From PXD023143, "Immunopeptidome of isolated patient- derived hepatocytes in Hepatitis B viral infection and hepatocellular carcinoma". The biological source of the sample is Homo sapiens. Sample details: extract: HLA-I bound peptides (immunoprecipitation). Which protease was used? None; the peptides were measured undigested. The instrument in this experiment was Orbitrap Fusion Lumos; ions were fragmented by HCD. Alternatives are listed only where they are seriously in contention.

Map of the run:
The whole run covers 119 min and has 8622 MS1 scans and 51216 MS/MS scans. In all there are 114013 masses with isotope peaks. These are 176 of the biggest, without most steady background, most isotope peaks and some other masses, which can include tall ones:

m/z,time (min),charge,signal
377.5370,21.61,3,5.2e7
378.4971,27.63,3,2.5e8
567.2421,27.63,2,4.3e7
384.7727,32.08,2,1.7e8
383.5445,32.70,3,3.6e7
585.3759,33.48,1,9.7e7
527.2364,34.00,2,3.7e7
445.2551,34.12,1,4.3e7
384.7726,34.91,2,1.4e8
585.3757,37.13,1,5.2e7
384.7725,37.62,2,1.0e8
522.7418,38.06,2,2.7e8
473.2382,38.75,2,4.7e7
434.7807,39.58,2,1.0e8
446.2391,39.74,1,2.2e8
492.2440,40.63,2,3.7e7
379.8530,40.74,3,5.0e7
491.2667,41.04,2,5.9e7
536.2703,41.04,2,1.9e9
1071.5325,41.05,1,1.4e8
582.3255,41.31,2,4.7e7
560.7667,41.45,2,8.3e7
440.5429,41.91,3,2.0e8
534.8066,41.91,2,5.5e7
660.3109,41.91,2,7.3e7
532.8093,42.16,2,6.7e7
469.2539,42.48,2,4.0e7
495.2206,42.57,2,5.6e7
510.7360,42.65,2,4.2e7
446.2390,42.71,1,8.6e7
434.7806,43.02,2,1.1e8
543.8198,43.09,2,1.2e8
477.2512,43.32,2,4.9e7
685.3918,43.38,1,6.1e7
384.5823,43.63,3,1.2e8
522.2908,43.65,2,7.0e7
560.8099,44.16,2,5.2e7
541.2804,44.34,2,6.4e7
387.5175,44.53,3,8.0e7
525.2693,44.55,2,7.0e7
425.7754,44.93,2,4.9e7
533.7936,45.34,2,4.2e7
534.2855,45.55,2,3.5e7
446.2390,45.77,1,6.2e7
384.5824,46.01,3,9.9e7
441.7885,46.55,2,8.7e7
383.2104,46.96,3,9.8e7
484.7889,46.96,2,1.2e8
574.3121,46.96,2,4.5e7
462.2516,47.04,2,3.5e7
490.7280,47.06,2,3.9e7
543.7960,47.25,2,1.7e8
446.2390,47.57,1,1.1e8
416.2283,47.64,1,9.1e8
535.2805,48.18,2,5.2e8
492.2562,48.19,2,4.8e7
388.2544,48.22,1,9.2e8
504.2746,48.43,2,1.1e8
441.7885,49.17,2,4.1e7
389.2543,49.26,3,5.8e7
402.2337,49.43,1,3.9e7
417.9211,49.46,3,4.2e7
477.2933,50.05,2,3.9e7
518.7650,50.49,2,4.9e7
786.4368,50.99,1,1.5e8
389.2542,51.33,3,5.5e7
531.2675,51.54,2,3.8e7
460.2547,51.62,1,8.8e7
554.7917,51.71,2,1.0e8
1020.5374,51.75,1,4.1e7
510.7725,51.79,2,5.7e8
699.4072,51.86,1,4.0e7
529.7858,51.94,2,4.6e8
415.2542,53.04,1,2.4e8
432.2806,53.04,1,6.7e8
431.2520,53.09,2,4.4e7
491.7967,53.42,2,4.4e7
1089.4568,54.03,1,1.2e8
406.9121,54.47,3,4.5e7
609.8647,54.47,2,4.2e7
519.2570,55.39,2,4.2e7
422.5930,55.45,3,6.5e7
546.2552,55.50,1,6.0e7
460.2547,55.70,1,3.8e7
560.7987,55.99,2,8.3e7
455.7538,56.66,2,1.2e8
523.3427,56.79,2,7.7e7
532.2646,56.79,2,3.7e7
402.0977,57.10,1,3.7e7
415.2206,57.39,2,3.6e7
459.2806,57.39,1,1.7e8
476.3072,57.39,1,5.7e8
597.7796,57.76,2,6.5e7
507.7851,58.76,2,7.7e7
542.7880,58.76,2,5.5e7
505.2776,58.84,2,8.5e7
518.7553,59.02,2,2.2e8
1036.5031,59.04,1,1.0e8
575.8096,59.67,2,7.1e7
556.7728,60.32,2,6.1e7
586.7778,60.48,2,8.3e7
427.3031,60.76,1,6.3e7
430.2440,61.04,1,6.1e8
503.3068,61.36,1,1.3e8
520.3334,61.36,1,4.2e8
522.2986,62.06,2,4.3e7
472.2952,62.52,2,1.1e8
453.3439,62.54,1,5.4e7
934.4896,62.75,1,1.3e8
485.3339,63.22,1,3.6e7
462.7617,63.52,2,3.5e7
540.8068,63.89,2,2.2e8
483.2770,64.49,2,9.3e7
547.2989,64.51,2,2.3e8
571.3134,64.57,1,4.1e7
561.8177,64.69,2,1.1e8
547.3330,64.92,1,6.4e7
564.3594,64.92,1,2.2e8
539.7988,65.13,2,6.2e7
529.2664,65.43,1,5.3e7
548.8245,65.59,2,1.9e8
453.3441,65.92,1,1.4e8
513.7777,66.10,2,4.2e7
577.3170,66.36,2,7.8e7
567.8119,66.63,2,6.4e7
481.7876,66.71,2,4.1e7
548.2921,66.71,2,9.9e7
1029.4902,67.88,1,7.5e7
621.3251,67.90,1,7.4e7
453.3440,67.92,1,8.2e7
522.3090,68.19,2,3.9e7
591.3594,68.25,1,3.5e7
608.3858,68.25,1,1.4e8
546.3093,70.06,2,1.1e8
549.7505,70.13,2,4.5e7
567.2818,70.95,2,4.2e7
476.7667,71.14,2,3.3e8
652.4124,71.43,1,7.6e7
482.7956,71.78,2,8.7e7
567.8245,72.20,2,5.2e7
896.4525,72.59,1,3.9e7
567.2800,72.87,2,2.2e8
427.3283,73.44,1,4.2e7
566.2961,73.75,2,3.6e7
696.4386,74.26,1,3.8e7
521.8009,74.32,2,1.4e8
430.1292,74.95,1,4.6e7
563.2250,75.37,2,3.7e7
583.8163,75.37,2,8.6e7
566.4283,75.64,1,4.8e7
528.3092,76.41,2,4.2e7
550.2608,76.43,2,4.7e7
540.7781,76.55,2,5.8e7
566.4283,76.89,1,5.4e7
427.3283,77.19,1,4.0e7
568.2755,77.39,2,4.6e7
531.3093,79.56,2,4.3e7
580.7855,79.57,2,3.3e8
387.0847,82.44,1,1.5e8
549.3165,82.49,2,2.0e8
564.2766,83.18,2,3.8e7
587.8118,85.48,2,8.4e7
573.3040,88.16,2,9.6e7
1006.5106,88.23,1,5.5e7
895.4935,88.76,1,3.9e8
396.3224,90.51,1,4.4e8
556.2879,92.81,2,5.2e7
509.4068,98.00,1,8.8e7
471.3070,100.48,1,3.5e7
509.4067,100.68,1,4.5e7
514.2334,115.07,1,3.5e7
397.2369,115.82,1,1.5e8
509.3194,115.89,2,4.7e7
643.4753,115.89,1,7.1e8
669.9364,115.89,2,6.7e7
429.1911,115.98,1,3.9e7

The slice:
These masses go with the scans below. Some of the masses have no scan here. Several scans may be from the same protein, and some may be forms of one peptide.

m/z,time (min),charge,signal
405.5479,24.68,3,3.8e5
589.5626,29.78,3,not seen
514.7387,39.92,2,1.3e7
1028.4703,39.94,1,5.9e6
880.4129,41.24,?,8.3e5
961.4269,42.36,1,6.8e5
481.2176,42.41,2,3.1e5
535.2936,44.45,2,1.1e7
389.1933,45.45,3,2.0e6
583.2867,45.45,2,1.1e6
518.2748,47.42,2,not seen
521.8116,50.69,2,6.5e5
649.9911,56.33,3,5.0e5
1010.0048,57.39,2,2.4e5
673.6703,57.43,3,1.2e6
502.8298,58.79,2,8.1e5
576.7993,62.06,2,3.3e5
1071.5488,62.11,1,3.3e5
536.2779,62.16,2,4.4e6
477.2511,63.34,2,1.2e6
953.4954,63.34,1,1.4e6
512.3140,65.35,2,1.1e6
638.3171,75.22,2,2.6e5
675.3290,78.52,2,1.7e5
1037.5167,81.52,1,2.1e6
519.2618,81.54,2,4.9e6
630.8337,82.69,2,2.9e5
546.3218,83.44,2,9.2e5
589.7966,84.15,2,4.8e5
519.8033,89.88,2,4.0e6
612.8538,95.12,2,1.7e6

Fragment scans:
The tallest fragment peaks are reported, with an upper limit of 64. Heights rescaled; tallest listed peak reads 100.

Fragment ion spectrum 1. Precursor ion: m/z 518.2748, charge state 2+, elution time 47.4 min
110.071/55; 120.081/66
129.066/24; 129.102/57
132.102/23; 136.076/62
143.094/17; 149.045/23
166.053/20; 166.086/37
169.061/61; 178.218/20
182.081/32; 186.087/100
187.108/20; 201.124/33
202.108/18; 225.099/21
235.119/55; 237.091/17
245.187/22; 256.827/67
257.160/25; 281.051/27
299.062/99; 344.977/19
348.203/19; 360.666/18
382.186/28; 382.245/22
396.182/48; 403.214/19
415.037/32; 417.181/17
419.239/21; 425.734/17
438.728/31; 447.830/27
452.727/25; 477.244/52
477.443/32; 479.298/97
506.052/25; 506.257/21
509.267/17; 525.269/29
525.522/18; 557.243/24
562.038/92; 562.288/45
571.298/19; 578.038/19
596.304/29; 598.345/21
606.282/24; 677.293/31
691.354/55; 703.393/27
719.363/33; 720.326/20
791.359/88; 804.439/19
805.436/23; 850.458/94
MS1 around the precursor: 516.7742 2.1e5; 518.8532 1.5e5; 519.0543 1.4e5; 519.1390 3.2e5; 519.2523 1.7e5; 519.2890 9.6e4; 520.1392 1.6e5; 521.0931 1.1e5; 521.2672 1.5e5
Candidates: {"GQFSHPHIL": "almost certain, 99%"}
Source protein: Ephrin type-A receptor 1 (EPHA1, P21709)
Ion assignments: 186.087 -> b2; 479.298 -> y4; 850.458 -> y7; 791.359 -> b7; 120.081 -> imm F; 169.061 -> b2-NH3; 110.071 -> imm H; 396.182 -> b7^2+; 703.393 -> y6; 452.727 -> b8^2+; 557.243 -> b5; 132.102 -> y1; 382.245 -> y3; 245.187 -> y2; 348.203 -> int. PHI; 425.734 -> y7^2+; 509.267 -> precursor-H2O^2+

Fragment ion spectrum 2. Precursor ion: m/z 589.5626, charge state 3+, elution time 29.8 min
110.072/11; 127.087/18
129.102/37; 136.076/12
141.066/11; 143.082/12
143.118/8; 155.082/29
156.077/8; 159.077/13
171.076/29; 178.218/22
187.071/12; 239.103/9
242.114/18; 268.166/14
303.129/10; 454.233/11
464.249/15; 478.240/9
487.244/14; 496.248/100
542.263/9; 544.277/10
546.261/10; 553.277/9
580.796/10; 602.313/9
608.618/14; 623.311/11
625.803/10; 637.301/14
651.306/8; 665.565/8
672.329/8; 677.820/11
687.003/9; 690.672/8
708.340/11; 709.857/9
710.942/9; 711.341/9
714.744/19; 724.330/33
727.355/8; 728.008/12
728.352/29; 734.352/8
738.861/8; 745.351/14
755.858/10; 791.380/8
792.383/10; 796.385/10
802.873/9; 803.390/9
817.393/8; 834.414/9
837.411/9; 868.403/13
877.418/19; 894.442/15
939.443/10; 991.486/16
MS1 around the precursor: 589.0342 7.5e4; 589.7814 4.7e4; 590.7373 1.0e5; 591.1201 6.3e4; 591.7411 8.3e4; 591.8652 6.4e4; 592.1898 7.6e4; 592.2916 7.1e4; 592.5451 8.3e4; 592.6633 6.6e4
Candidates: no peptide assigned

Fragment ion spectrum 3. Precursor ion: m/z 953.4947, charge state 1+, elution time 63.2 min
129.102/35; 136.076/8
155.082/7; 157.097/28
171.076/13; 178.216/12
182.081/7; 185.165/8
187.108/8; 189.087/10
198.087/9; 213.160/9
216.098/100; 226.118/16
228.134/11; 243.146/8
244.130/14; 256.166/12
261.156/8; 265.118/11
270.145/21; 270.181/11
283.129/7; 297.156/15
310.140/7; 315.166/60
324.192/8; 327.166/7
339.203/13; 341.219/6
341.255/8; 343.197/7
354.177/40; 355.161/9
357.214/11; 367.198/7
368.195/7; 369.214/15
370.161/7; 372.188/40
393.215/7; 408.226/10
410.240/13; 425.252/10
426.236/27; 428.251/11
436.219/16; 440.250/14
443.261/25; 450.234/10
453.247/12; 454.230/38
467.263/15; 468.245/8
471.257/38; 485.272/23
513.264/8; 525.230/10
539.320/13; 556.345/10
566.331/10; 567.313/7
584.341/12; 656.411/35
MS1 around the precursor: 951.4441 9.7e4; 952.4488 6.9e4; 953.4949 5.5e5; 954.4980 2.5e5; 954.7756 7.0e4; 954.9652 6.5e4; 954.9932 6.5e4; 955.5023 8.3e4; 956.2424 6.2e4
Candidates: {"GVSQVLSTY": "almost certain, 99%"}
Source protein: Dolichyl-diphosphooligosaccharide--protein glycosyltransferase subunit STT3A (STT3A, P46977)
Ion assignments: 315.166 -> int. VSQ; 372.188 -> b4; 354.177 -> b4-H2O; 471.257 -> b5; 454.230 -> b5-NH3; 129.102 -> a2; 157.097 -> b2; 443.261 -> a5; 297.156 -> int. VSQ-H2O; 244.130 -> b3; 584.341 -> b6; 453.247 -> b5-H2O; 428.251 -> int. SQVL; 265.118 -> y2-H2O; 556.345 -> a6; 566.331 -> b6-H2O; 355.161 -> b4-NH3; 136.076 -> imm Y; 567.313 -> b6-NH3; 283.129 -> y2; 182.081 -> y1; 370.161 -> y3; 341.219 -> int. QVL

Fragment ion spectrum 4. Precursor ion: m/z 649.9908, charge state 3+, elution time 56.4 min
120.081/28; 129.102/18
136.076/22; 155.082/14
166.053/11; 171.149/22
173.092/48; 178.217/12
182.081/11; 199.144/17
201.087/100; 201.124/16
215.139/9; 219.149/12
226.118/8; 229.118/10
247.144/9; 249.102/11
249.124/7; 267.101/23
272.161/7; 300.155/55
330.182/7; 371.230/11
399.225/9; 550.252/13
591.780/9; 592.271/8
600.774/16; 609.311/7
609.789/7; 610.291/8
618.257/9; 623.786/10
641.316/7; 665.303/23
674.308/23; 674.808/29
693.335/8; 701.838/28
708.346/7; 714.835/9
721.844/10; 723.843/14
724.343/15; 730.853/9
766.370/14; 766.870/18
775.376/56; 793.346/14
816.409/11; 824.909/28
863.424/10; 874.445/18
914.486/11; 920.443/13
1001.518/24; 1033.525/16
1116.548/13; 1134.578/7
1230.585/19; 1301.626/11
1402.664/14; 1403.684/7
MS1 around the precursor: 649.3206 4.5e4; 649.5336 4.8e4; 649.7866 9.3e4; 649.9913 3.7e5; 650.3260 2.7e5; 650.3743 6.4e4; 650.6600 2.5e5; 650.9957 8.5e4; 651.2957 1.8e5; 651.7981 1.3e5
Candidates: {"AEVVFTANDSGPRHYTIA": "almost certain, 99%"}
Source protein: Transthyretin (TTR, O46375, Bos taurus), a common contaminant
Ion assignments: 201.087 -> b2; 775.376 -> y14^2+; 300.155 -> b3; 173.092 -> a2; 701.838 -> y13^2+; 120.081 -> imm F; 824.909 -> y15^2+; 1001.518 -> y9; 171.149 -> int. VV-CO; 136.076 -> imm Y; 1230.585 -> y11; 766.870 -> y14-H2O^2+ isotope; 874.445 -> y16^2+; 199.144 -> int. VV; 201.124 -> int. EV-CO; 1402.664 -> y13; 155.082 -> int. GP; 766.370 -> y14-H2O^2+; 1116.548 -> y10; 219.149 -> int. VF-CO; 914.486 -> y8; 1301.626 -> y12; 371.230 -> a4; 229.118 -> int. EV; 399.225 -> b4; 247.144 -> int. VF; 215.139 -> int. TI; 249.124 -> int. FT; 272.161 -> a3

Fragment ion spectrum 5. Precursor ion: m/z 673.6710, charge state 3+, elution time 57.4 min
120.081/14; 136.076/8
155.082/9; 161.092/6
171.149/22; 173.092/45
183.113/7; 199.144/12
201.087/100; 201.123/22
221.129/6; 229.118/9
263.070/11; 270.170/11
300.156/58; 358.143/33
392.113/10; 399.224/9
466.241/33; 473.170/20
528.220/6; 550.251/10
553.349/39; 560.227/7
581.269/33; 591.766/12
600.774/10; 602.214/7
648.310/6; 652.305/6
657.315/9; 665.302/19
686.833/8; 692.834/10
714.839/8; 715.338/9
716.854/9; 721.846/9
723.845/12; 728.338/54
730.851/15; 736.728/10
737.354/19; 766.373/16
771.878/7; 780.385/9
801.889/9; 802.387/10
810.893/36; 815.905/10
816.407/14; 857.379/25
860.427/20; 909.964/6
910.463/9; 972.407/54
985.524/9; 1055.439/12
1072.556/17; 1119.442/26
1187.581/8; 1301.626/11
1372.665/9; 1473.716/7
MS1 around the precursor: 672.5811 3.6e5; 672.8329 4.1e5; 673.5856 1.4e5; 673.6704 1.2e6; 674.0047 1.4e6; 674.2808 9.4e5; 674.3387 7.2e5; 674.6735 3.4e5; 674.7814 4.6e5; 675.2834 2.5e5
Against scan 4, this peptide measures about 71.04 Da heavier. Shared peaks include that scan's b2, b3 and b4. Moved by the same mass: scan 4's y8 to 985.524 (y9 here), y9 to 1072.556 (y10 here), y10 to 1187.581 (y11 here), y11 to 1301.626 (y12 here), y12 to 1372.665 (y13 here).
Candidates: {"AEVVFTANDSGPRHYTIAA": "almost certain, 99%"}
Source protein: Transthyretin (TTR, O46375, Bos taurus), a common contaminant
Ion assignments: 201.087 -> b2; 300.156 -> b3; 173.092 -> a2; 810.893 -> y15^2+; 860.427 -> y16^2+; 737.354 -> y14^2+; 1072.556 -> y10; 120.081 -> imm F; 1301.626 -> y12; 802.387 -> y15-NH3^2+; 910.463 -> y17^2+ isotope; 1372.665 -> y13; 801.889 -> y15-H2O^2+; 985.524 -> y9; 399.224 -> b4; 686.833 -> y13^2+; 1187.581 -> y11; 136.076 -> imm Y; 1473.716 -> y14; 909.964 -> y17^2+; 161.092 -> y2
Probable second peptide in the scan: EVM[Oxidation]DEFDGRSF, charge 2, m/z 674.28; its peaks: 229.118 -> b2; 466.241 -> y4; 581.269 -> y5; 728.338 -> y6; 857.379 -> y7; 972.407 -> y8; 1119.442 -> y9

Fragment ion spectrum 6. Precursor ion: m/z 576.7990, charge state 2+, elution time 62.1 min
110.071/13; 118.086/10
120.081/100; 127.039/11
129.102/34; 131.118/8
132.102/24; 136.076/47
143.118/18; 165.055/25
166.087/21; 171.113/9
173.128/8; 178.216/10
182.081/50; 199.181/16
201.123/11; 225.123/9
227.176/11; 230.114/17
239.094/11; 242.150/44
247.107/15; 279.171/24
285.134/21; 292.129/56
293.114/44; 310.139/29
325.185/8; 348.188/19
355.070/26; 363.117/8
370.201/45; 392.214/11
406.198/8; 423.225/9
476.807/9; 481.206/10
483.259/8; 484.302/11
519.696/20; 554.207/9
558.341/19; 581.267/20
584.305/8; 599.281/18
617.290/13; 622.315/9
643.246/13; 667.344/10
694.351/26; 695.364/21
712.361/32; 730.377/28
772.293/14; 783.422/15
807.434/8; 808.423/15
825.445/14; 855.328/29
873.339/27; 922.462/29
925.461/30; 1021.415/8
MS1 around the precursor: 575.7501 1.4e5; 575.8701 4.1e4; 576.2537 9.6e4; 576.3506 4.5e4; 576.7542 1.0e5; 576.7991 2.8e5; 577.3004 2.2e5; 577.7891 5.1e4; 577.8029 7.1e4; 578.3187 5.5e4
Candidates: {"TQQGTTILQY": "almost certain, 99%"}
Source protein: Cyclic AMP-dependent transcription factor ATF-1 (ATF1, P18846)
Ion assignments: 292.129 -> y2-H2O; 182.081 -> y1; 136.076 -> imm Y; 293.114 -> y2-NH3; 712.361 -> b7-H2O; 310.139 -> y2; 730.377 -> b7; 599.281 -> b6-H2O; 230.114 -> b2; 825.445 -> b8-H2O; 617.290 -> b6; 423.225 -> y3; 406.198 -> y3-NH3

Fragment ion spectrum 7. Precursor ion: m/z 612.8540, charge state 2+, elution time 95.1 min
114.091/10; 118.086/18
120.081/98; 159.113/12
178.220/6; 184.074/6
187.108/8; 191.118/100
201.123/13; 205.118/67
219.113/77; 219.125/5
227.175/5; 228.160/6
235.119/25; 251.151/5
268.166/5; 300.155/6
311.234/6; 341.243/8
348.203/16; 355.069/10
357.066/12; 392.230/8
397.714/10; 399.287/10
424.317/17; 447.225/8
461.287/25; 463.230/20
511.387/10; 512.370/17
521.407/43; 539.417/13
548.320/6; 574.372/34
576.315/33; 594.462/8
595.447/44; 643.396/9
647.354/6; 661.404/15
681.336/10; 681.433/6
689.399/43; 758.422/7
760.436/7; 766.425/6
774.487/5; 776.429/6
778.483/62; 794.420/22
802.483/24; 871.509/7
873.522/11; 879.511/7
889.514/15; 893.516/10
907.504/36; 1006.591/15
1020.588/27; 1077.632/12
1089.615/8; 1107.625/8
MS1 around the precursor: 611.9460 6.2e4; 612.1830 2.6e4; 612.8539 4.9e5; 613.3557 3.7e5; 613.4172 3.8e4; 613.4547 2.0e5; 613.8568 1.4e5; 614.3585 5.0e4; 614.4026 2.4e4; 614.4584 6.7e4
Candidates: {"FAIDPHLLLSV": "almost certain, 99%"}
Source protein: Sister chromatid cohesion protein PDS5 homolog A (PDS5A, Q29RF7)
Ion assignments: 191.118 -> a2; 120.081 -> imm F; 219.113 -> b2; 205.118 -> y2; 778.483 -> y7; 907.504 -> b8; 574.372 -> int. PHLLL; 1020.588 -> b9; 235.119 -> int. PH; 461.287 -> int. PHLL; 794.420 -> b7; 463.230 -> int. IDPH; 118.086 -> y1; 348.203 -> int. PHL; 1006.591 -> y9; 661.404 -> int. PHLLLS; 201.123 -> int. LS; 1077.632 -> y10; 893.516 -> y8; 681.336 -> b6; 397.714 -> b7^2+; 1107.625 -> b10; 447.225 -> b4; 1089.615 -> b10-H2O; 187.108 -> y2-H2O; 879.511 -> a8; 681.433 -> y6; 300.155 -> int. AID; 766.425 -> a7; 251.151 -> int. HL; 227.175 -> int. LL

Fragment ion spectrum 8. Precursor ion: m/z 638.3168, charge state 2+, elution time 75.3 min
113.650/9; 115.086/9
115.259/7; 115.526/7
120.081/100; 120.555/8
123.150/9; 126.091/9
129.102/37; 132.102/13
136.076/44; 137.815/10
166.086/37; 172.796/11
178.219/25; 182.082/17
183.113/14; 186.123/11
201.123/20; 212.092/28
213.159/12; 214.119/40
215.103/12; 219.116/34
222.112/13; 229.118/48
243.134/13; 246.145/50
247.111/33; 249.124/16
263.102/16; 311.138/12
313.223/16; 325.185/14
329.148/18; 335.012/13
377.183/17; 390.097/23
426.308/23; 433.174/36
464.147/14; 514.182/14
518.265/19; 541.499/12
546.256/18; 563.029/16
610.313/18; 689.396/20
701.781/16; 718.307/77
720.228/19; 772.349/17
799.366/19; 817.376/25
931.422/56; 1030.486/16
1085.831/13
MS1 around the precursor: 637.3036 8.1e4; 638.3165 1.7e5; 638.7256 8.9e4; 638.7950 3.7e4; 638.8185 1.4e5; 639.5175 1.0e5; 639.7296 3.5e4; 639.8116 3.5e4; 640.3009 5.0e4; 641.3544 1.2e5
Candidates: {"M[Oxidation]VADLGDVNVNL": "almost certain, 99%"}
Source protein: Guanidino acid hydrolase, mitochondrial (AGMAT, Q9BSE5)
Ion assignments: 718.307 -> b7; 931.422 -> b9; 246.145 -> y2; 229.118 -> y2-NH3; 433.174 -> b4; 219.116 -> a2; 247.111 -> b2; 817.376 -> b8; 518.265 -> a5; 799.366 -> b8-H2O; 546.256 -> b5; 329.148 -> int. DVN; 1030.486 -> b10; 183.113 -> b2-CH4SO; 132.102 -> y1

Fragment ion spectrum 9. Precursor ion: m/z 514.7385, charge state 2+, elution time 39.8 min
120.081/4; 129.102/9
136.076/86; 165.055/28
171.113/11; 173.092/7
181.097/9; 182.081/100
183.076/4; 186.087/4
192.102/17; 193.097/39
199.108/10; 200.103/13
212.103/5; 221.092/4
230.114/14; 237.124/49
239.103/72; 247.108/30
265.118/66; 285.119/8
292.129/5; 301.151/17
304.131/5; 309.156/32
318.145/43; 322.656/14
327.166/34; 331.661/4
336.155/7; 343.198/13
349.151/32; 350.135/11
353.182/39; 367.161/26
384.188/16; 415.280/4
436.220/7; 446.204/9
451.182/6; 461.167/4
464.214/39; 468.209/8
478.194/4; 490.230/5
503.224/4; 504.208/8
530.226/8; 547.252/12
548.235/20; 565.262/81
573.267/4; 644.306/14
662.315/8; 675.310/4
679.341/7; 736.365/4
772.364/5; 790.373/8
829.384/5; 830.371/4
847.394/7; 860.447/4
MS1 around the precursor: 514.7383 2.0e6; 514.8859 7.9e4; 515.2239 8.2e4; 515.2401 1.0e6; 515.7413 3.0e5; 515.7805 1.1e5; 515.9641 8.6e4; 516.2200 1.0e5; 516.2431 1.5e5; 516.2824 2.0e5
Candidates: {"YTAQPTQGY": "almost certain, 99%"}
Source protein: RNA-binding protein EWS (EWSR1, Q01844)
Ion assignments: 182.081 -> y1; 136.076 -> imm Y; 565.262 -> y5; 239.103 -> y2; 265.118 -> b2; 237.124 -> a2; 318.145 -> b3-H2O; 464.214 -> b4; 327.166 -> int. QPT; 309.156 -> int. QPT-H2O; 349.151 -> y3-H2O; 247.108 -> b2-H2O; 367.161 -> y3; 548.235 -> y5-NH3; 301.151 -> int. TAQ; 384.188 -> int. PTQG; 230.114 -> int. TQ; 644.306 -> b6-H2O; 200.103 -> int. AQ; 547.252 -> y5-H2O; 350.135 -> y3-NH3; 171.113 -> int. PT-CO; 199.108 -> int. PT; 181.097 -> int. PT-H2O; 446.204 -> b4-H2O; 468.209 -> y4; 662.315 -> b6; 790.373 -> b7; 336.155 -> b3; 847.394 -> b8; 173.092 -> int. TA; 436.220 -> a4; 451.182 -> y4-NH3; 212.103 -> int. TQ-H2O; 829.384 -> b8-H2O; 772.364 -> b7-H2O; 830.371 -> b8-NH3; 186.087 -> int. QG; 675.310 -> y6-H2O; 221.092 -> y2-H2O

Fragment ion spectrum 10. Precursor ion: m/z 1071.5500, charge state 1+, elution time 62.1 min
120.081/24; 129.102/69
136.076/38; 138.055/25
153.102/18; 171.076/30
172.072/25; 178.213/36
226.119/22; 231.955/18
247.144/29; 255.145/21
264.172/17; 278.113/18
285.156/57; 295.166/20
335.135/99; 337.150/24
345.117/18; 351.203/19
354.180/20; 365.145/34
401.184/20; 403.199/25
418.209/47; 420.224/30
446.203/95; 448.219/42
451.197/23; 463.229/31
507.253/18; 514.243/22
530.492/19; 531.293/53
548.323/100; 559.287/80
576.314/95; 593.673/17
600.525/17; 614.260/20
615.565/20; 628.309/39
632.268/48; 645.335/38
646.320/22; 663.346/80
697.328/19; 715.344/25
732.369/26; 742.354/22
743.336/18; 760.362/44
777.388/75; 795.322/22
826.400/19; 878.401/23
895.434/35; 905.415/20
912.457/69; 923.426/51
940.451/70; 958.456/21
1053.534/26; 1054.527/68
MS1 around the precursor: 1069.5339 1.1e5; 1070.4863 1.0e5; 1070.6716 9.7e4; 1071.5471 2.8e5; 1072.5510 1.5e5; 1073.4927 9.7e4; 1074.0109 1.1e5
Candidates: {"KYGNLSNYL": "almost certain, 99%"}
Source protein: Vascular endothelial growth factor receptor 1 (FLT1, P17948)
Ion assignments: 548.323 -> a5; 335.135 -> int. YGN; 446.203 -> b4-NH3; 576.314 -> b5; 559.287 -> b5-NH3; 663.346 -> b6; 777.388 -> b7; 940.451 -> b8; 912.457 -> a8; 1054.527 -> precursor-NH3; 285.156 -> int. GNL; 923.426 -> b8-NH3; 760.362 -> b7-NH3; 448.219 -> int. YGNL; 136.076 -> imm Y; 645.335 -> b6-H2O; 365.145 -> int. SNY; 463.229 -> b4; 1053.534 -> precursor-H2O; 646.320 -> b6-NH3; 295.166 -> y2; 264.172 -> a2

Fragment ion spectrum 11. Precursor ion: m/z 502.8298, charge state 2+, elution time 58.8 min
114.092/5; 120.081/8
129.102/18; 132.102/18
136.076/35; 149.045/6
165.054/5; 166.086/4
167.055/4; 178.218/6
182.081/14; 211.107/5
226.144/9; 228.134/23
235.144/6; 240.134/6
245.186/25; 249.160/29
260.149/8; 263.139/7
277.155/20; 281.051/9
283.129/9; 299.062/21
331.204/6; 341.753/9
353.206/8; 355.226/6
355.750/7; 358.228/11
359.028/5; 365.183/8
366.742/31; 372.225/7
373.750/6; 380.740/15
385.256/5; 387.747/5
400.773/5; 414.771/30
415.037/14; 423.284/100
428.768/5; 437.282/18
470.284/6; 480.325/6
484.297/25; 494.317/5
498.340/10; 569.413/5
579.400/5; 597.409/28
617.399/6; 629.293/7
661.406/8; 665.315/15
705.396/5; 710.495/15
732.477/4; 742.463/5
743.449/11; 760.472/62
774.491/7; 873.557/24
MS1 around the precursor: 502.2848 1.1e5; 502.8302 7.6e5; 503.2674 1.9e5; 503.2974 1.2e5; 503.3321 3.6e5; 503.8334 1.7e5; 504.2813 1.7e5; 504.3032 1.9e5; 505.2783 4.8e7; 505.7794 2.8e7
Candidates: {"KQKLVYIL": "almost certain, 98%"}
Source protein: Splicing factor 3B subunit 3 (SF3B3, Q15393)
Ion assignments: 760.472 -> b6; 136.076 -> imm Y; 597.409 -> b5; 245.186 -> y2; 873.557 -> b7; 437.282 -> b7^2+; 132.102 -> y1; 380.740 -> b6^2+; 743.449 -> b6-NH3; 498.340 -> b4; 372.225 -> b6-NH3^2+; 480.325 -> b4-H2O; 240.134 -> b2-NH3; 494.317 -> precursor-NH3^2+; 742.463 -> b6-H2O; 114.092 -> y1-H2O; 579.400 -> b5-H2O; 569.413 -> a5; 428.768 -> b7-NH3^2+; 385.256 -> b3; 732.477 -> a6

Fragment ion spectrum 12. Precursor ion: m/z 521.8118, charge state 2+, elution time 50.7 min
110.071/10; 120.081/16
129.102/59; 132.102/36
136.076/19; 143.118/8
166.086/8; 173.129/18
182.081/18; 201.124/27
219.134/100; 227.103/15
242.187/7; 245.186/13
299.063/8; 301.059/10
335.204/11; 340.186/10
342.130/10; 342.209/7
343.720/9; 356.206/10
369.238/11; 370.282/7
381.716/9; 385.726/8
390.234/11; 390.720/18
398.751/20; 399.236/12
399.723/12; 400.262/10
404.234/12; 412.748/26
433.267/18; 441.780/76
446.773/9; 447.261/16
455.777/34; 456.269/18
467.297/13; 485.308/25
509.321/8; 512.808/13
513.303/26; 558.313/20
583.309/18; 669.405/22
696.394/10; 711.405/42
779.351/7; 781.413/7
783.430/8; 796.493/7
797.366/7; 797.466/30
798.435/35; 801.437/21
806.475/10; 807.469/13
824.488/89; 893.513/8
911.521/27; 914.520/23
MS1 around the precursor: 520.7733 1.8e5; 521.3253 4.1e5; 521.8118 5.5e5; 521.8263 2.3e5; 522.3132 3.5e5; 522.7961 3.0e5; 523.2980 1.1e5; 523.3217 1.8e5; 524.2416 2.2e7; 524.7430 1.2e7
Candidates: {"KLKDPELSL": "almost certain, 99%"}
Source protein: Vascular endothelial growth factor receptor 1 (FLT1, P17948)
Ion assignments: 219.134 -> y2; 824.488 -> b7; 711.405 -> b6; 132.102 -> y1; 911.521 -> b8; 201.124 -> y2-H2O; 412.748 -> b7^2+; 513.303 -> precursor-NH3^2+; 485.308 -> b4; 914.520 -> y8; 801.437 -> y7; 558.313 -> y5; 447.261 -> b8-H2O^2+; 227.103 -> int. PE; 512.808 -> precursor-H2O^2+; 467.297 -> b4-H2O; 807.469 -> b7-NH3; 404.234 -> b7-NH3^2+; 806.475 -> b7-H2O; 340.186 -> int. PEL; 342.130 -> int. DPE; 356.206 -> b6^2+; 893.513 -> b8-H2O; 783.430 -> y7-H2O; 370.282 -> b3; 242.187 -> b2; 796.493 -> a7

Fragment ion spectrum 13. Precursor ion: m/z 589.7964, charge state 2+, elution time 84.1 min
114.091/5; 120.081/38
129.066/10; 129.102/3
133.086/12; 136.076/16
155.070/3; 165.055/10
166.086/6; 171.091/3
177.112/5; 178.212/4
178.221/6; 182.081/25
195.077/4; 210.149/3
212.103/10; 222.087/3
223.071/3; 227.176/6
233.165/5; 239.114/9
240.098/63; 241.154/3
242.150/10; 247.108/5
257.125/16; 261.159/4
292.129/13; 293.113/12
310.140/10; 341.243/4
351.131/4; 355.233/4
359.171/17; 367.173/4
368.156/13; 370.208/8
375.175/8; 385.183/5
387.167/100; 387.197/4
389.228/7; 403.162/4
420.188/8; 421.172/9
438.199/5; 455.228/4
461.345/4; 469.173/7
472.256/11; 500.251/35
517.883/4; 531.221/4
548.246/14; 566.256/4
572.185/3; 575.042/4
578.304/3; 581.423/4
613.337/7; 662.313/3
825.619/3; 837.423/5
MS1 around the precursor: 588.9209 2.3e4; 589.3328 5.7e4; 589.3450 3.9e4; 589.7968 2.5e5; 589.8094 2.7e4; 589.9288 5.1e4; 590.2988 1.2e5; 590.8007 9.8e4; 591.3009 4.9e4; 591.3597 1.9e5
Candidates: {"[Gln->pyro-Glu]-QQFLIQQQY": "almost certain, 99%"}
Source protein: GRB10-interacting GYF protein 2 (GIGYF2, Q6Y7W6)
Ion assignments: 387.167 -> b3; 240.098 -> b2; 120.081 -> imm F; 500.251 -> b4; 182.081 -> y1; 359.171 -> a3; 136.076 -> imm Y; 257.125 -> int. QQ; 548.246 -> y4-H2O; 292.129 -> y2-H2O; 293.113 -> y2-NH3; 472.256 -> a4; 242.150 -> int. IQ; 212.103 -> a2; 310.140 -> y2; 421.172 -> y3-NH3; 420.188 -> y3-H2O; 370.208 -> int. IQQ; 613.337 -> b5; 227.176 -> int. LI; 233.165 -> int. FL-CO; 385.183 -> int. QQQ; 438.199 -> y3; 355.233 -> int. LIQ; 261.159 -> int. FL; 566.256 -> y4; 222.087 -> b2-H2O; 223.071 -> b2-NH3; 662.313 -> y5-NH3

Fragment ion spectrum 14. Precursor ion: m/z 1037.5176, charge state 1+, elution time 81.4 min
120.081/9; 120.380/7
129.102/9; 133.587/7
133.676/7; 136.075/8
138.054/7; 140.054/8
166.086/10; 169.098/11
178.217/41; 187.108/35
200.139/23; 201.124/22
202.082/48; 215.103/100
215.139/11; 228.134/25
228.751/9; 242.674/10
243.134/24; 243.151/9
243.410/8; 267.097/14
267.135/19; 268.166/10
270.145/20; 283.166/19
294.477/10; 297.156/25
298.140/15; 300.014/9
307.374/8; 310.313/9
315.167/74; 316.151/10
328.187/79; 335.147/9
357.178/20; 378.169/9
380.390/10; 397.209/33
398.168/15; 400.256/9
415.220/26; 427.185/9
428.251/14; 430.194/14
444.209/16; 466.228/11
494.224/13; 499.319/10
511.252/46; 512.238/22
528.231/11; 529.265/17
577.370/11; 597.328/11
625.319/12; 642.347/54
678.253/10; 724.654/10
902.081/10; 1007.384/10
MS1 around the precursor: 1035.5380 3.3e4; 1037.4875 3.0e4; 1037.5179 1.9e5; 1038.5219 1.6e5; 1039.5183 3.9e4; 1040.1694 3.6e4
Candidates: {"DVISNIETF": "almost certain, 99%"}
Source protein: Transcription factor SOX-9 (SOX9, P48436)
Ion assignments: 215.103 -> b2; 328.187 -> b3; 315.167 -> int. ISN; 642.347 -> b6; 511.252 -> b5-H2O; 187.108 -> a2; 397.209 -> b4-H2O; 415.220 -> b4; 297.156 -> int. ISN-H2O; 512.238 -> b5-NH3; 357.178 -> int. NIE; 267.135 -> y2; 529.265 -> b5; 444.209 -> int. SNIE; 428.251 -> int. ISNI; 625.319 -> b6-NH3; 166.086 -> y1; 120.081 -> imm F; 378.169 -> y3-H2O

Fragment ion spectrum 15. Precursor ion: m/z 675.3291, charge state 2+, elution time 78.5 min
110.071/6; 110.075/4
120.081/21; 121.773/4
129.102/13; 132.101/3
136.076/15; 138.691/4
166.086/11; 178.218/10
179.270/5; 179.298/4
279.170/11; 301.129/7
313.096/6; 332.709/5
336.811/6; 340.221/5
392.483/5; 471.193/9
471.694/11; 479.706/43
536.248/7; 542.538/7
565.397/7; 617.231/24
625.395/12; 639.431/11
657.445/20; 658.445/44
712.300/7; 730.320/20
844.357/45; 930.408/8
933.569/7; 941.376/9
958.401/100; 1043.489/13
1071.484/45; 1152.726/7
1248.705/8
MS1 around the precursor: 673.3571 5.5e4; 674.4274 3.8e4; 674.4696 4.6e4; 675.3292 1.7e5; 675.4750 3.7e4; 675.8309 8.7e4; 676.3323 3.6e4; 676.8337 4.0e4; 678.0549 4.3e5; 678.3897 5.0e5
Candidates: {"HYNSDLNNLLF": "almost certain, 99%"}
Source protein: Rho-related BTB domain-containing protein 3 (RHOBTB3, O94955)
Ion assignments: 958.401 -> b8; 1071.484 -> b9; 844.357 -> b7; 479.706 -> b8^2+; 617.231 -> b5; 120.081 -> imm F; 730.320 -> b6; 136.076 -> imm Y; 1043.489 -> a9; 279.170 -> y2; 166.086 -> y1; 471.193 -> b8-NH3^2+; 941.376 -> b8-NH3; 930.408 -> a8; 712.300 -> b6-H2O; 301.129 -> b2; 536.248 -> b9^2+; 110.071 -> imm H

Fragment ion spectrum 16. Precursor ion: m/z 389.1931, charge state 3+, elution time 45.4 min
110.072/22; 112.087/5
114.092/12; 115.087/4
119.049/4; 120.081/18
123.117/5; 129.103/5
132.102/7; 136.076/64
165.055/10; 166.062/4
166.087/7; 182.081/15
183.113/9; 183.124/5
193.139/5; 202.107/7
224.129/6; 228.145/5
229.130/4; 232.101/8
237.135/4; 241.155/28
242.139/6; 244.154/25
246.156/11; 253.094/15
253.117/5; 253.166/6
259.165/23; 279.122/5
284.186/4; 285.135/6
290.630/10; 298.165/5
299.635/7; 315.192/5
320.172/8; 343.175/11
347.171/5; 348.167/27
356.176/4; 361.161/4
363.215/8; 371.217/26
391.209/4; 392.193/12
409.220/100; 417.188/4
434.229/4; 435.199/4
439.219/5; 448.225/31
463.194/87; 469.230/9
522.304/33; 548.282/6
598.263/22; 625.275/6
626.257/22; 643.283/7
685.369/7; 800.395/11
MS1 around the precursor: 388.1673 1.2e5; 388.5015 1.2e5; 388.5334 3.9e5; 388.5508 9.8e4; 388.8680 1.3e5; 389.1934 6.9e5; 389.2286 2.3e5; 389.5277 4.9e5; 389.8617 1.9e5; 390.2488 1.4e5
Candidates: {"EVHDYIRAY": "almost certain, 99%"}
Source protein: GRB10-interacting GYF protein 2 (GIGYF2, Q6Y7W6)
Ion assignments: 409.220 -> y3; 463.194 -> b4-H2O; 136.076 -> imm Y; 522.304 -> y4; 448.225 -> b7-H2O^2+; 348.167 -> b3-H2O; 110.072 -> imm H; 626.257 -> b5-H2O; 253.094 -> int. HD; 182.081 -> y1; 392.193 -> y3-NH3; 800.395 -> y6; 469.230 -> y7^2+; 232.101 -> b4-H2O^2+; 685.369 -> y5; 548.282 -> int. DYIR; 228.145 -> int. RA; 253.117 -> y2; 112.087 -> imm R-NH3; 391.209 -> y3-H2O; 237.135 -> int. VH

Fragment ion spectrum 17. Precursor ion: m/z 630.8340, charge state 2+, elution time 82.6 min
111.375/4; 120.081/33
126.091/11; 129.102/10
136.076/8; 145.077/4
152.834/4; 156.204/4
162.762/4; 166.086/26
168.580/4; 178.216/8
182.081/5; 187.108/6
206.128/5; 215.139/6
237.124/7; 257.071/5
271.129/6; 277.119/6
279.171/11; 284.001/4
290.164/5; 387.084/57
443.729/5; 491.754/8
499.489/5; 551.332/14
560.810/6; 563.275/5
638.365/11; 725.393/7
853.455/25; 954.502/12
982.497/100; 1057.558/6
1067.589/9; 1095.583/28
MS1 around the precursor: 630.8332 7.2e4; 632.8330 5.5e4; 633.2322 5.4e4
Candidates: {"[Gln->pyro-Glu]-QRIGLSSQELF": "almost certain, 99%"}
Source protein: Protein BTG1 (BTG1, P62324)
Ion assignments: 982.497 -> b9; 120.081 -> imm F; 1095.583 -> b10; 166.086 -> y1; 853.455 -> b8; 551.332 -> b5; 954.502 -> a9; 279.171 -> y2; 638.365 -> b6; 1067.589 -> a10; 491.754 -> b9^2+; 725.393 -> b7

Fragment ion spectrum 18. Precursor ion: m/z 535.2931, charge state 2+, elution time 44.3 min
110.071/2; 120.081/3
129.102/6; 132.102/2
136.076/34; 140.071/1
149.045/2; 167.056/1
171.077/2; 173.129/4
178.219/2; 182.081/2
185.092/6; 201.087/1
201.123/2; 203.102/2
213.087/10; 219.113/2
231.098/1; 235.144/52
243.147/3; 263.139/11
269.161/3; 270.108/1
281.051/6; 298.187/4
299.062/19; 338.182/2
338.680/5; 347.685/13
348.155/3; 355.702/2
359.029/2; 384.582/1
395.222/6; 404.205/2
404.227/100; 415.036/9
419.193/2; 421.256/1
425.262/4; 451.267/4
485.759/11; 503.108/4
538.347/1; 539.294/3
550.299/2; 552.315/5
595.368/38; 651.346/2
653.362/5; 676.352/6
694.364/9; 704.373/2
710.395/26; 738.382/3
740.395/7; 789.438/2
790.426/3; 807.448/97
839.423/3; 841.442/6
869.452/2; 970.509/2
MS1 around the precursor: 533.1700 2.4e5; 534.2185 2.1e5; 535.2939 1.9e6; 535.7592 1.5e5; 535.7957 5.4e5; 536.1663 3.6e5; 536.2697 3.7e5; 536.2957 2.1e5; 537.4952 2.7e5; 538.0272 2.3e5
Candidates: {"VYPDGIRHI": "almost certain, 99%"}
Source protein: Splicing factor 3B subunit 3 (SF3B3, Q15393)
Ion assignments: 404.227 -> y7^2+; 807.448 -> y7; 235.144 -> a2; 595.368 -> y5; 136.076 -> imm Y; 710.395 -> y6; 263.139 -> b2; 485.759 -> y8^2+; 213.087 -> int. PD; 185.092 -> int. PD-CO; 395.222 -> y7-H2O^2+; 676.352 -> int. PDGIRH; 298.187 -> y5^2+; 425.262 -> y3; 539.294 -> int. PDGIR; 269.161 -> y2; 790.426 -> y7-NH3; 110.071 -> imm H; 970.509 -> y8; 789.438 -> y7-H2O; 132.102 -> y1; 355.702 -> y6^2+; 270.108 -> int. PDG; 538.347 -> y4

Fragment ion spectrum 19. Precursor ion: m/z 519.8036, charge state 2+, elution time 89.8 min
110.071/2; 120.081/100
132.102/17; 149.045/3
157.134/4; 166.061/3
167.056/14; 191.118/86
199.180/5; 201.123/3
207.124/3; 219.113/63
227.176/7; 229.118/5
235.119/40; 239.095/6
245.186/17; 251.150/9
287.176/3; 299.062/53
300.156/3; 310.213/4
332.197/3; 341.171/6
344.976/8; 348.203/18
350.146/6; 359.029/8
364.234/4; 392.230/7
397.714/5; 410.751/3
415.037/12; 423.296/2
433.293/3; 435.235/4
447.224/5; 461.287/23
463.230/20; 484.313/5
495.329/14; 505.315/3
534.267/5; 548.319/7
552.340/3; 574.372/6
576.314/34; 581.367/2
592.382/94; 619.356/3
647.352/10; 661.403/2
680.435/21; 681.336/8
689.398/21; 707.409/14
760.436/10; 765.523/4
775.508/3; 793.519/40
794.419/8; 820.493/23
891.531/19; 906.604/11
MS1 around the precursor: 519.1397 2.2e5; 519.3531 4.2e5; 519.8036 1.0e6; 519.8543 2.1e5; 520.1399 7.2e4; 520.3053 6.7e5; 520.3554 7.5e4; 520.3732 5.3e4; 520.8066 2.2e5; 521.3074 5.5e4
Relative to scan 7, the neutral mass is about 186.10 Da lighter. Recurring here: scan 7's b2, b4, b6, b7 and b7^2+. Shifted by that mass: scan 7's y6 to 495.329 (y4 here), y7 to 592.382 (y5 here), y8 to 707.409 (y6 here), y9 to 820.493 (y7 here), y10 to 891.531 (y8 here).
Candidates: {"FAIDPHLLL": "almost certain, 99%"}
Source protein: Sister chromatid cohesion protein PDS5 homolog A (PDS5A, Q29RF7)
Ion assignments: 120.081 -> imm F; 592.382 -> y5; 191.118 -> a2; 219.113 -> b2; 235.119 -> int. PH; 820.493 -> y7; 461.287 -> int. PHLL; 689.398 -> y6-H2O; 463.230 -> int. IDPH; 891.531 -> y8; 348.203 -> int. PHL; 245.186 -> y2; 132.102 -> y1; 707.409 -> y6; 495.329 -> y4; 251.150 -> int. HL; 794.419 -> b7; 681.336 -> b6; 227.176 -> y2-H2O; 350.146 -> int. DPH; 341.171 -> b6^2+; 397.714 -> b7^2+; 229.118 -> int. ID; 447.224 -> b4; 364.234 -> int. HLL; 207.124 -> int. PH-CO; 300.156 -> int. AID; 332.197 -> b3; 201.123 -> int. ID-CO; 410.751 -> y7^2+; 110.071 -> imm H

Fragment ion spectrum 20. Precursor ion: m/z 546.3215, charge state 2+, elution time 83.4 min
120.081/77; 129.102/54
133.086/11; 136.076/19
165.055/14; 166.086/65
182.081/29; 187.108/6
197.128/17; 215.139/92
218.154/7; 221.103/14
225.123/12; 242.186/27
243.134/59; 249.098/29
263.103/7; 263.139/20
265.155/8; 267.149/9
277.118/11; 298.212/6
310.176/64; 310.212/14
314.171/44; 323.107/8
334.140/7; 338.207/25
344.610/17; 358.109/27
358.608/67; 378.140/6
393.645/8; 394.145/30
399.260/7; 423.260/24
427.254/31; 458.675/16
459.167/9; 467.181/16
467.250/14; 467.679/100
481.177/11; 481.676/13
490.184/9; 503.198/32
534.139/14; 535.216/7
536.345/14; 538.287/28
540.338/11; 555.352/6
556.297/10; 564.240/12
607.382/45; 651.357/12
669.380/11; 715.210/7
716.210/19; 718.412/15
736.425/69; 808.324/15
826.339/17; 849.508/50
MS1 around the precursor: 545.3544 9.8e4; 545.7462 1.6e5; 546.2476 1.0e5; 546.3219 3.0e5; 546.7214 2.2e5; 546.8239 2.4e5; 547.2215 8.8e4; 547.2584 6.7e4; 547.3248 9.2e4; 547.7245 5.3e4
Candidates: {"ELIEALLKY": "almost certain, 99%"}
Source protein: ATP-dependent RNA helicase A (DHX9, Q08211)
Ion assignments: 215.139 -> a2; 736.425 -> y6; 310.176 -> y2; 243.134 -> b2; 849.508 -> y7; 607.382 -> y5; 314.171 -> int. IEA; 427.254 -> int. LIEA; 182.081 -> y1; 538.287 -> b5-H2O; 338.207 -> b3-H2O; 423.260 -> y3; 136.076 -> imm Y; 718.412 -> y6-H2O; 536.345 -> y4; 467.250 -> b4-H2O; 225.123 -> b2-H2O; 669.380 -> b6; 556.297 -> b5; 298.212 -> int. ALL

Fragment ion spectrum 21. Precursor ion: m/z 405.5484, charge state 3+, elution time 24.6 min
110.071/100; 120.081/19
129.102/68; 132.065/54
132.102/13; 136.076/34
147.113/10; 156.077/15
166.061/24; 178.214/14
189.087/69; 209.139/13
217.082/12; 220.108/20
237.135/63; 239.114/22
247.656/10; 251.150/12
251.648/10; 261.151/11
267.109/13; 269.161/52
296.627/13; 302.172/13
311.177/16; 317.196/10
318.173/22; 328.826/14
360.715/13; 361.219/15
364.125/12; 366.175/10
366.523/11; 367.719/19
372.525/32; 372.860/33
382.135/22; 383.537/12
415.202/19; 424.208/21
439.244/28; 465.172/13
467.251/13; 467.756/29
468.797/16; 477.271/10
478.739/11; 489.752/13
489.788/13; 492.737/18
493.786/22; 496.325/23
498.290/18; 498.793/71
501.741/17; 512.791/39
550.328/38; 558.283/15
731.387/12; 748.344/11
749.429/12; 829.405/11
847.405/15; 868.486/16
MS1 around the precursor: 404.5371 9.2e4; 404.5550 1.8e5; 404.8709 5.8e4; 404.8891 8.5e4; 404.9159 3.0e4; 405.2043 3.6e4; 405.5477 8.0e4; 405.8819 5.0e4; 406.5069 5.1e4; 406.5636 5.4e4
Candidates: {"VHEDTHKVHL": "almost certain, 99%"}
Source protein: DNA repair protein complementing XP-C cells (XPC, Q01831)
Ion assignments: 110.071 -> imm H; 237.135 -> b2; 269.161 -> y2; 372.860 -> y9^3+ isotope; 372.525 -> y9^3+; 496.325 -> y4; 382.135 -> int. HED; 424.208 -> b7^2+; 415.202 -> b7-H2O^2+; 367.719 -> y6^2+; 847.405 -> b7; 558.283 -> y9^2+; 132.102 -> y1; 209.139 -> a2; 489.752 -> y8^2+; 364.125 -> int. HED-H2O; 251.150 -> y2-H2O; 366.175 -> b3; 317.196 -> y5^2+

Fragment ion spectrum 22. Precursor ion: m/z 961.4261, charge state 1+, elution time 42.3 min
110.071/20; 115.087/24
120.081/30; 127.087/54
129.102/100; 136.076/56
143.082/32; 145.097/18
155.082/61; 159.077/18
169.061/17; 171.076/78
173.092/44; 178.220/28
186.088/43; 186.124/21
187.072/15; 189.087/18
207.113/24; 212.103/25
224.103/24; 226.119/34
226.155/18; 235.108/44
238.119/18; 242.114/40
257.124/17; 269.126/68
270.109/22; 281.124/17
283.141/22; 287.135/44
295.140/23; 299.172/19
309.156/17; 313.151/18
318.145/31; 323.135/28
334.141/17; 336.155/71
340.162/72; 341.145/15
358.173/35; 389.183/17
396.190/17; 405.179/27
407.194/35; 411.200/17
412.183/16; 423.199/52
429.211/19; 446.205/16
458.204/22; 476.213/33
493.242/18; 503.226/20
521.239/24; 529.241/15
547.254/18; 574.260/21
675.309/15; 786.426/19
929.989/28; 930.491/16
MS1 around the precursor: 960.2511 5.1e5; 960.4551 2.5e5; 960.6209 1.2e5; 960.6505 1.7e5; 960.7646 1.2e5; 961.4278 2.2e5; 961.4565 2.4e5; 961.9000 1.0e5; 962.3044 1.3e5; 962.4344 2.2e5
Candidates: {"GQTAYATSY": "almost certain, 99%"}
Source protein: RNA-binding protein EWS (EWSR1, Q01844)
Ion assignments: 340.162 -> b4-H2O; 136.076 -> imm Y; 287.135 -> b3; 186.088 -> b2; 358.173 -> b4; 521.239 -> b5; 574.260 -> b6-H2O; 503.226 -> b5-H2O; 493.242 -> a5; 341.145 -> b4-NH3

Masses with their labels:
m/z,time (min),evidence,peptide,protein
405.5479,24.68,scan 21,VHEDTHKVHL,XPC
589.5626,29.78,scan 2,no label,-
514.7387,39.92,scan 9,YTAQPTQGY,EWSR1
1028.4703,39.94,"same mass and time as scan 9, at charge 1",YTAQPTQGY,EWSR1
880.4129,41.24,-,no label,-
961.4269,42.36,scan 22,GQTAYATSY,EWSR1
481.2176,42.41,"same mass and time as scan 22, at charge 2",GQTAYATSY,EWSR1
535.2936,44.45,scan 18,VYPDGIRHI,SF3B3
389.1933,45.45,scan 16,EVHDYIRAY,GIGYF2
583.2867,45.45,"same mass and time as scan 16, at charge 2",EVHDYIRAY,GIGYF2
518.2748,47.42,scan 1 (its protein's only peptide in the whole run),GQFSHPHIL,EPHA1 (rests on one peptide)
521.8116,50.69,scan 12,KLKDPELSL,FLT1
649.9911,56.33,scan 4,AEVVFTANDSGPRHYTIA,"TTR of Bos taurus, a contaminant"
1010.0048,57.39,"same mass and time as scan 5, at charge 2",AEVVFTANDSGPRHYTIAA,"TTR of Bos taurus, a contaminant"
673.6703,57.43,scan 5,AEVVFTANDSGPRHYTIAA,"TTR of Bos taurus, a contaminant"
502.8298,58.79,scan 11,KQKLVYIL,SF3B3
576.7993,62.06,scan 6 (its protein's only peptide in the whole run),TQQGTTILQY,ATF1 (rests on one peptide)
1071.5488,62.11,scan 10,KYGNLSNYL,FLT1
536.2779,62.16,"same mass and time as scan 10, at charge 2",KYGNLSNYL,FLT1
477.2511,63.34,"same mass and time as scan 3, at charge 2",GVSQVLSTY,STT3A
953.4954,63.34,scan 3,GVSQVLSTY,STT3A
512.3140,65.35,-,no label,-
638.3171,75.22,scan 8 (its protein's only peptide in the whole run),M[Oxidation]VADLGDVNVNL,AGMAT (rests on one peptide)
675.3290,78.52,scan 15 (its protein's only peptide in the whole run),HYNSDLNNLLF,RHOBTB3 (rests on one peptide)
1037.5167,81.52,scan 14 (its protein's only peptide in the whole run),DVISNIETF,SOX9 (rests on one peptide)
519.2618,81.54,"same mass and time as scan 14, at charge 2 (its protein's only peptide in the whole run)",DVISNIETF,SOX9 (rests on one peptide)
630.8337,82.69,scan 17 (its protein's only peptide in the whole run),[Gln->pyro-Glu]-QRIGLSSQELF,BTG1 (rests on one peptide)
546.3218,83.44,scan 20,ELIEALLKY,DHX9
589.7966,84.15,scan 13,[Gln->pyro-Glu]-QQFLIQQQY,GIGYF2
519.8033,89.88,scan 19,FAIDPHLLL,PDS5A
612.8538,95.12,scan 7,FAIDPHLLLSV,PDS5A

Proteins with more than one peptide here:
- Scans 4 and 5: 2 peptides of Transthyretin (TTR, O46375, Bos taurus), a common contaminant. These scans cover residues 111-129 of its 147 residues.
- Scans 7 and 19: 2 peptides of Sister chromatid cohesion protein PDS5 homolog A (PDS5A, Q29RF7). These scans cover residues 273-283 of its 1337 residues.
- Scans 9 and 22: 2 peptides of RNA-binding protein EWS (EWSR1, Q01844). These scans cover residues 21-29 and 62-70 of its 656 residues.
- Scans 10 and 12: 2 peptides of Vascular endothelial growth factor receptor 1 (FLT1, P17948). These scans cover residues 28-36 and 913-921 of its 1338 residues.
- Scans 11 and 18: 2 peptides of Splicing factor 3B subunit 3 (SF3B3, Q15393). These scans cover residues 137-144 and 519-527 of its 1217 residues.
- Scans 13 and 16: 2 peptides of GRB10-interacting GYF protein 2 (GIGYF2, Q6Y7W6). These scans cover residues 628-636 and 1169-1177 of its 1299 residues.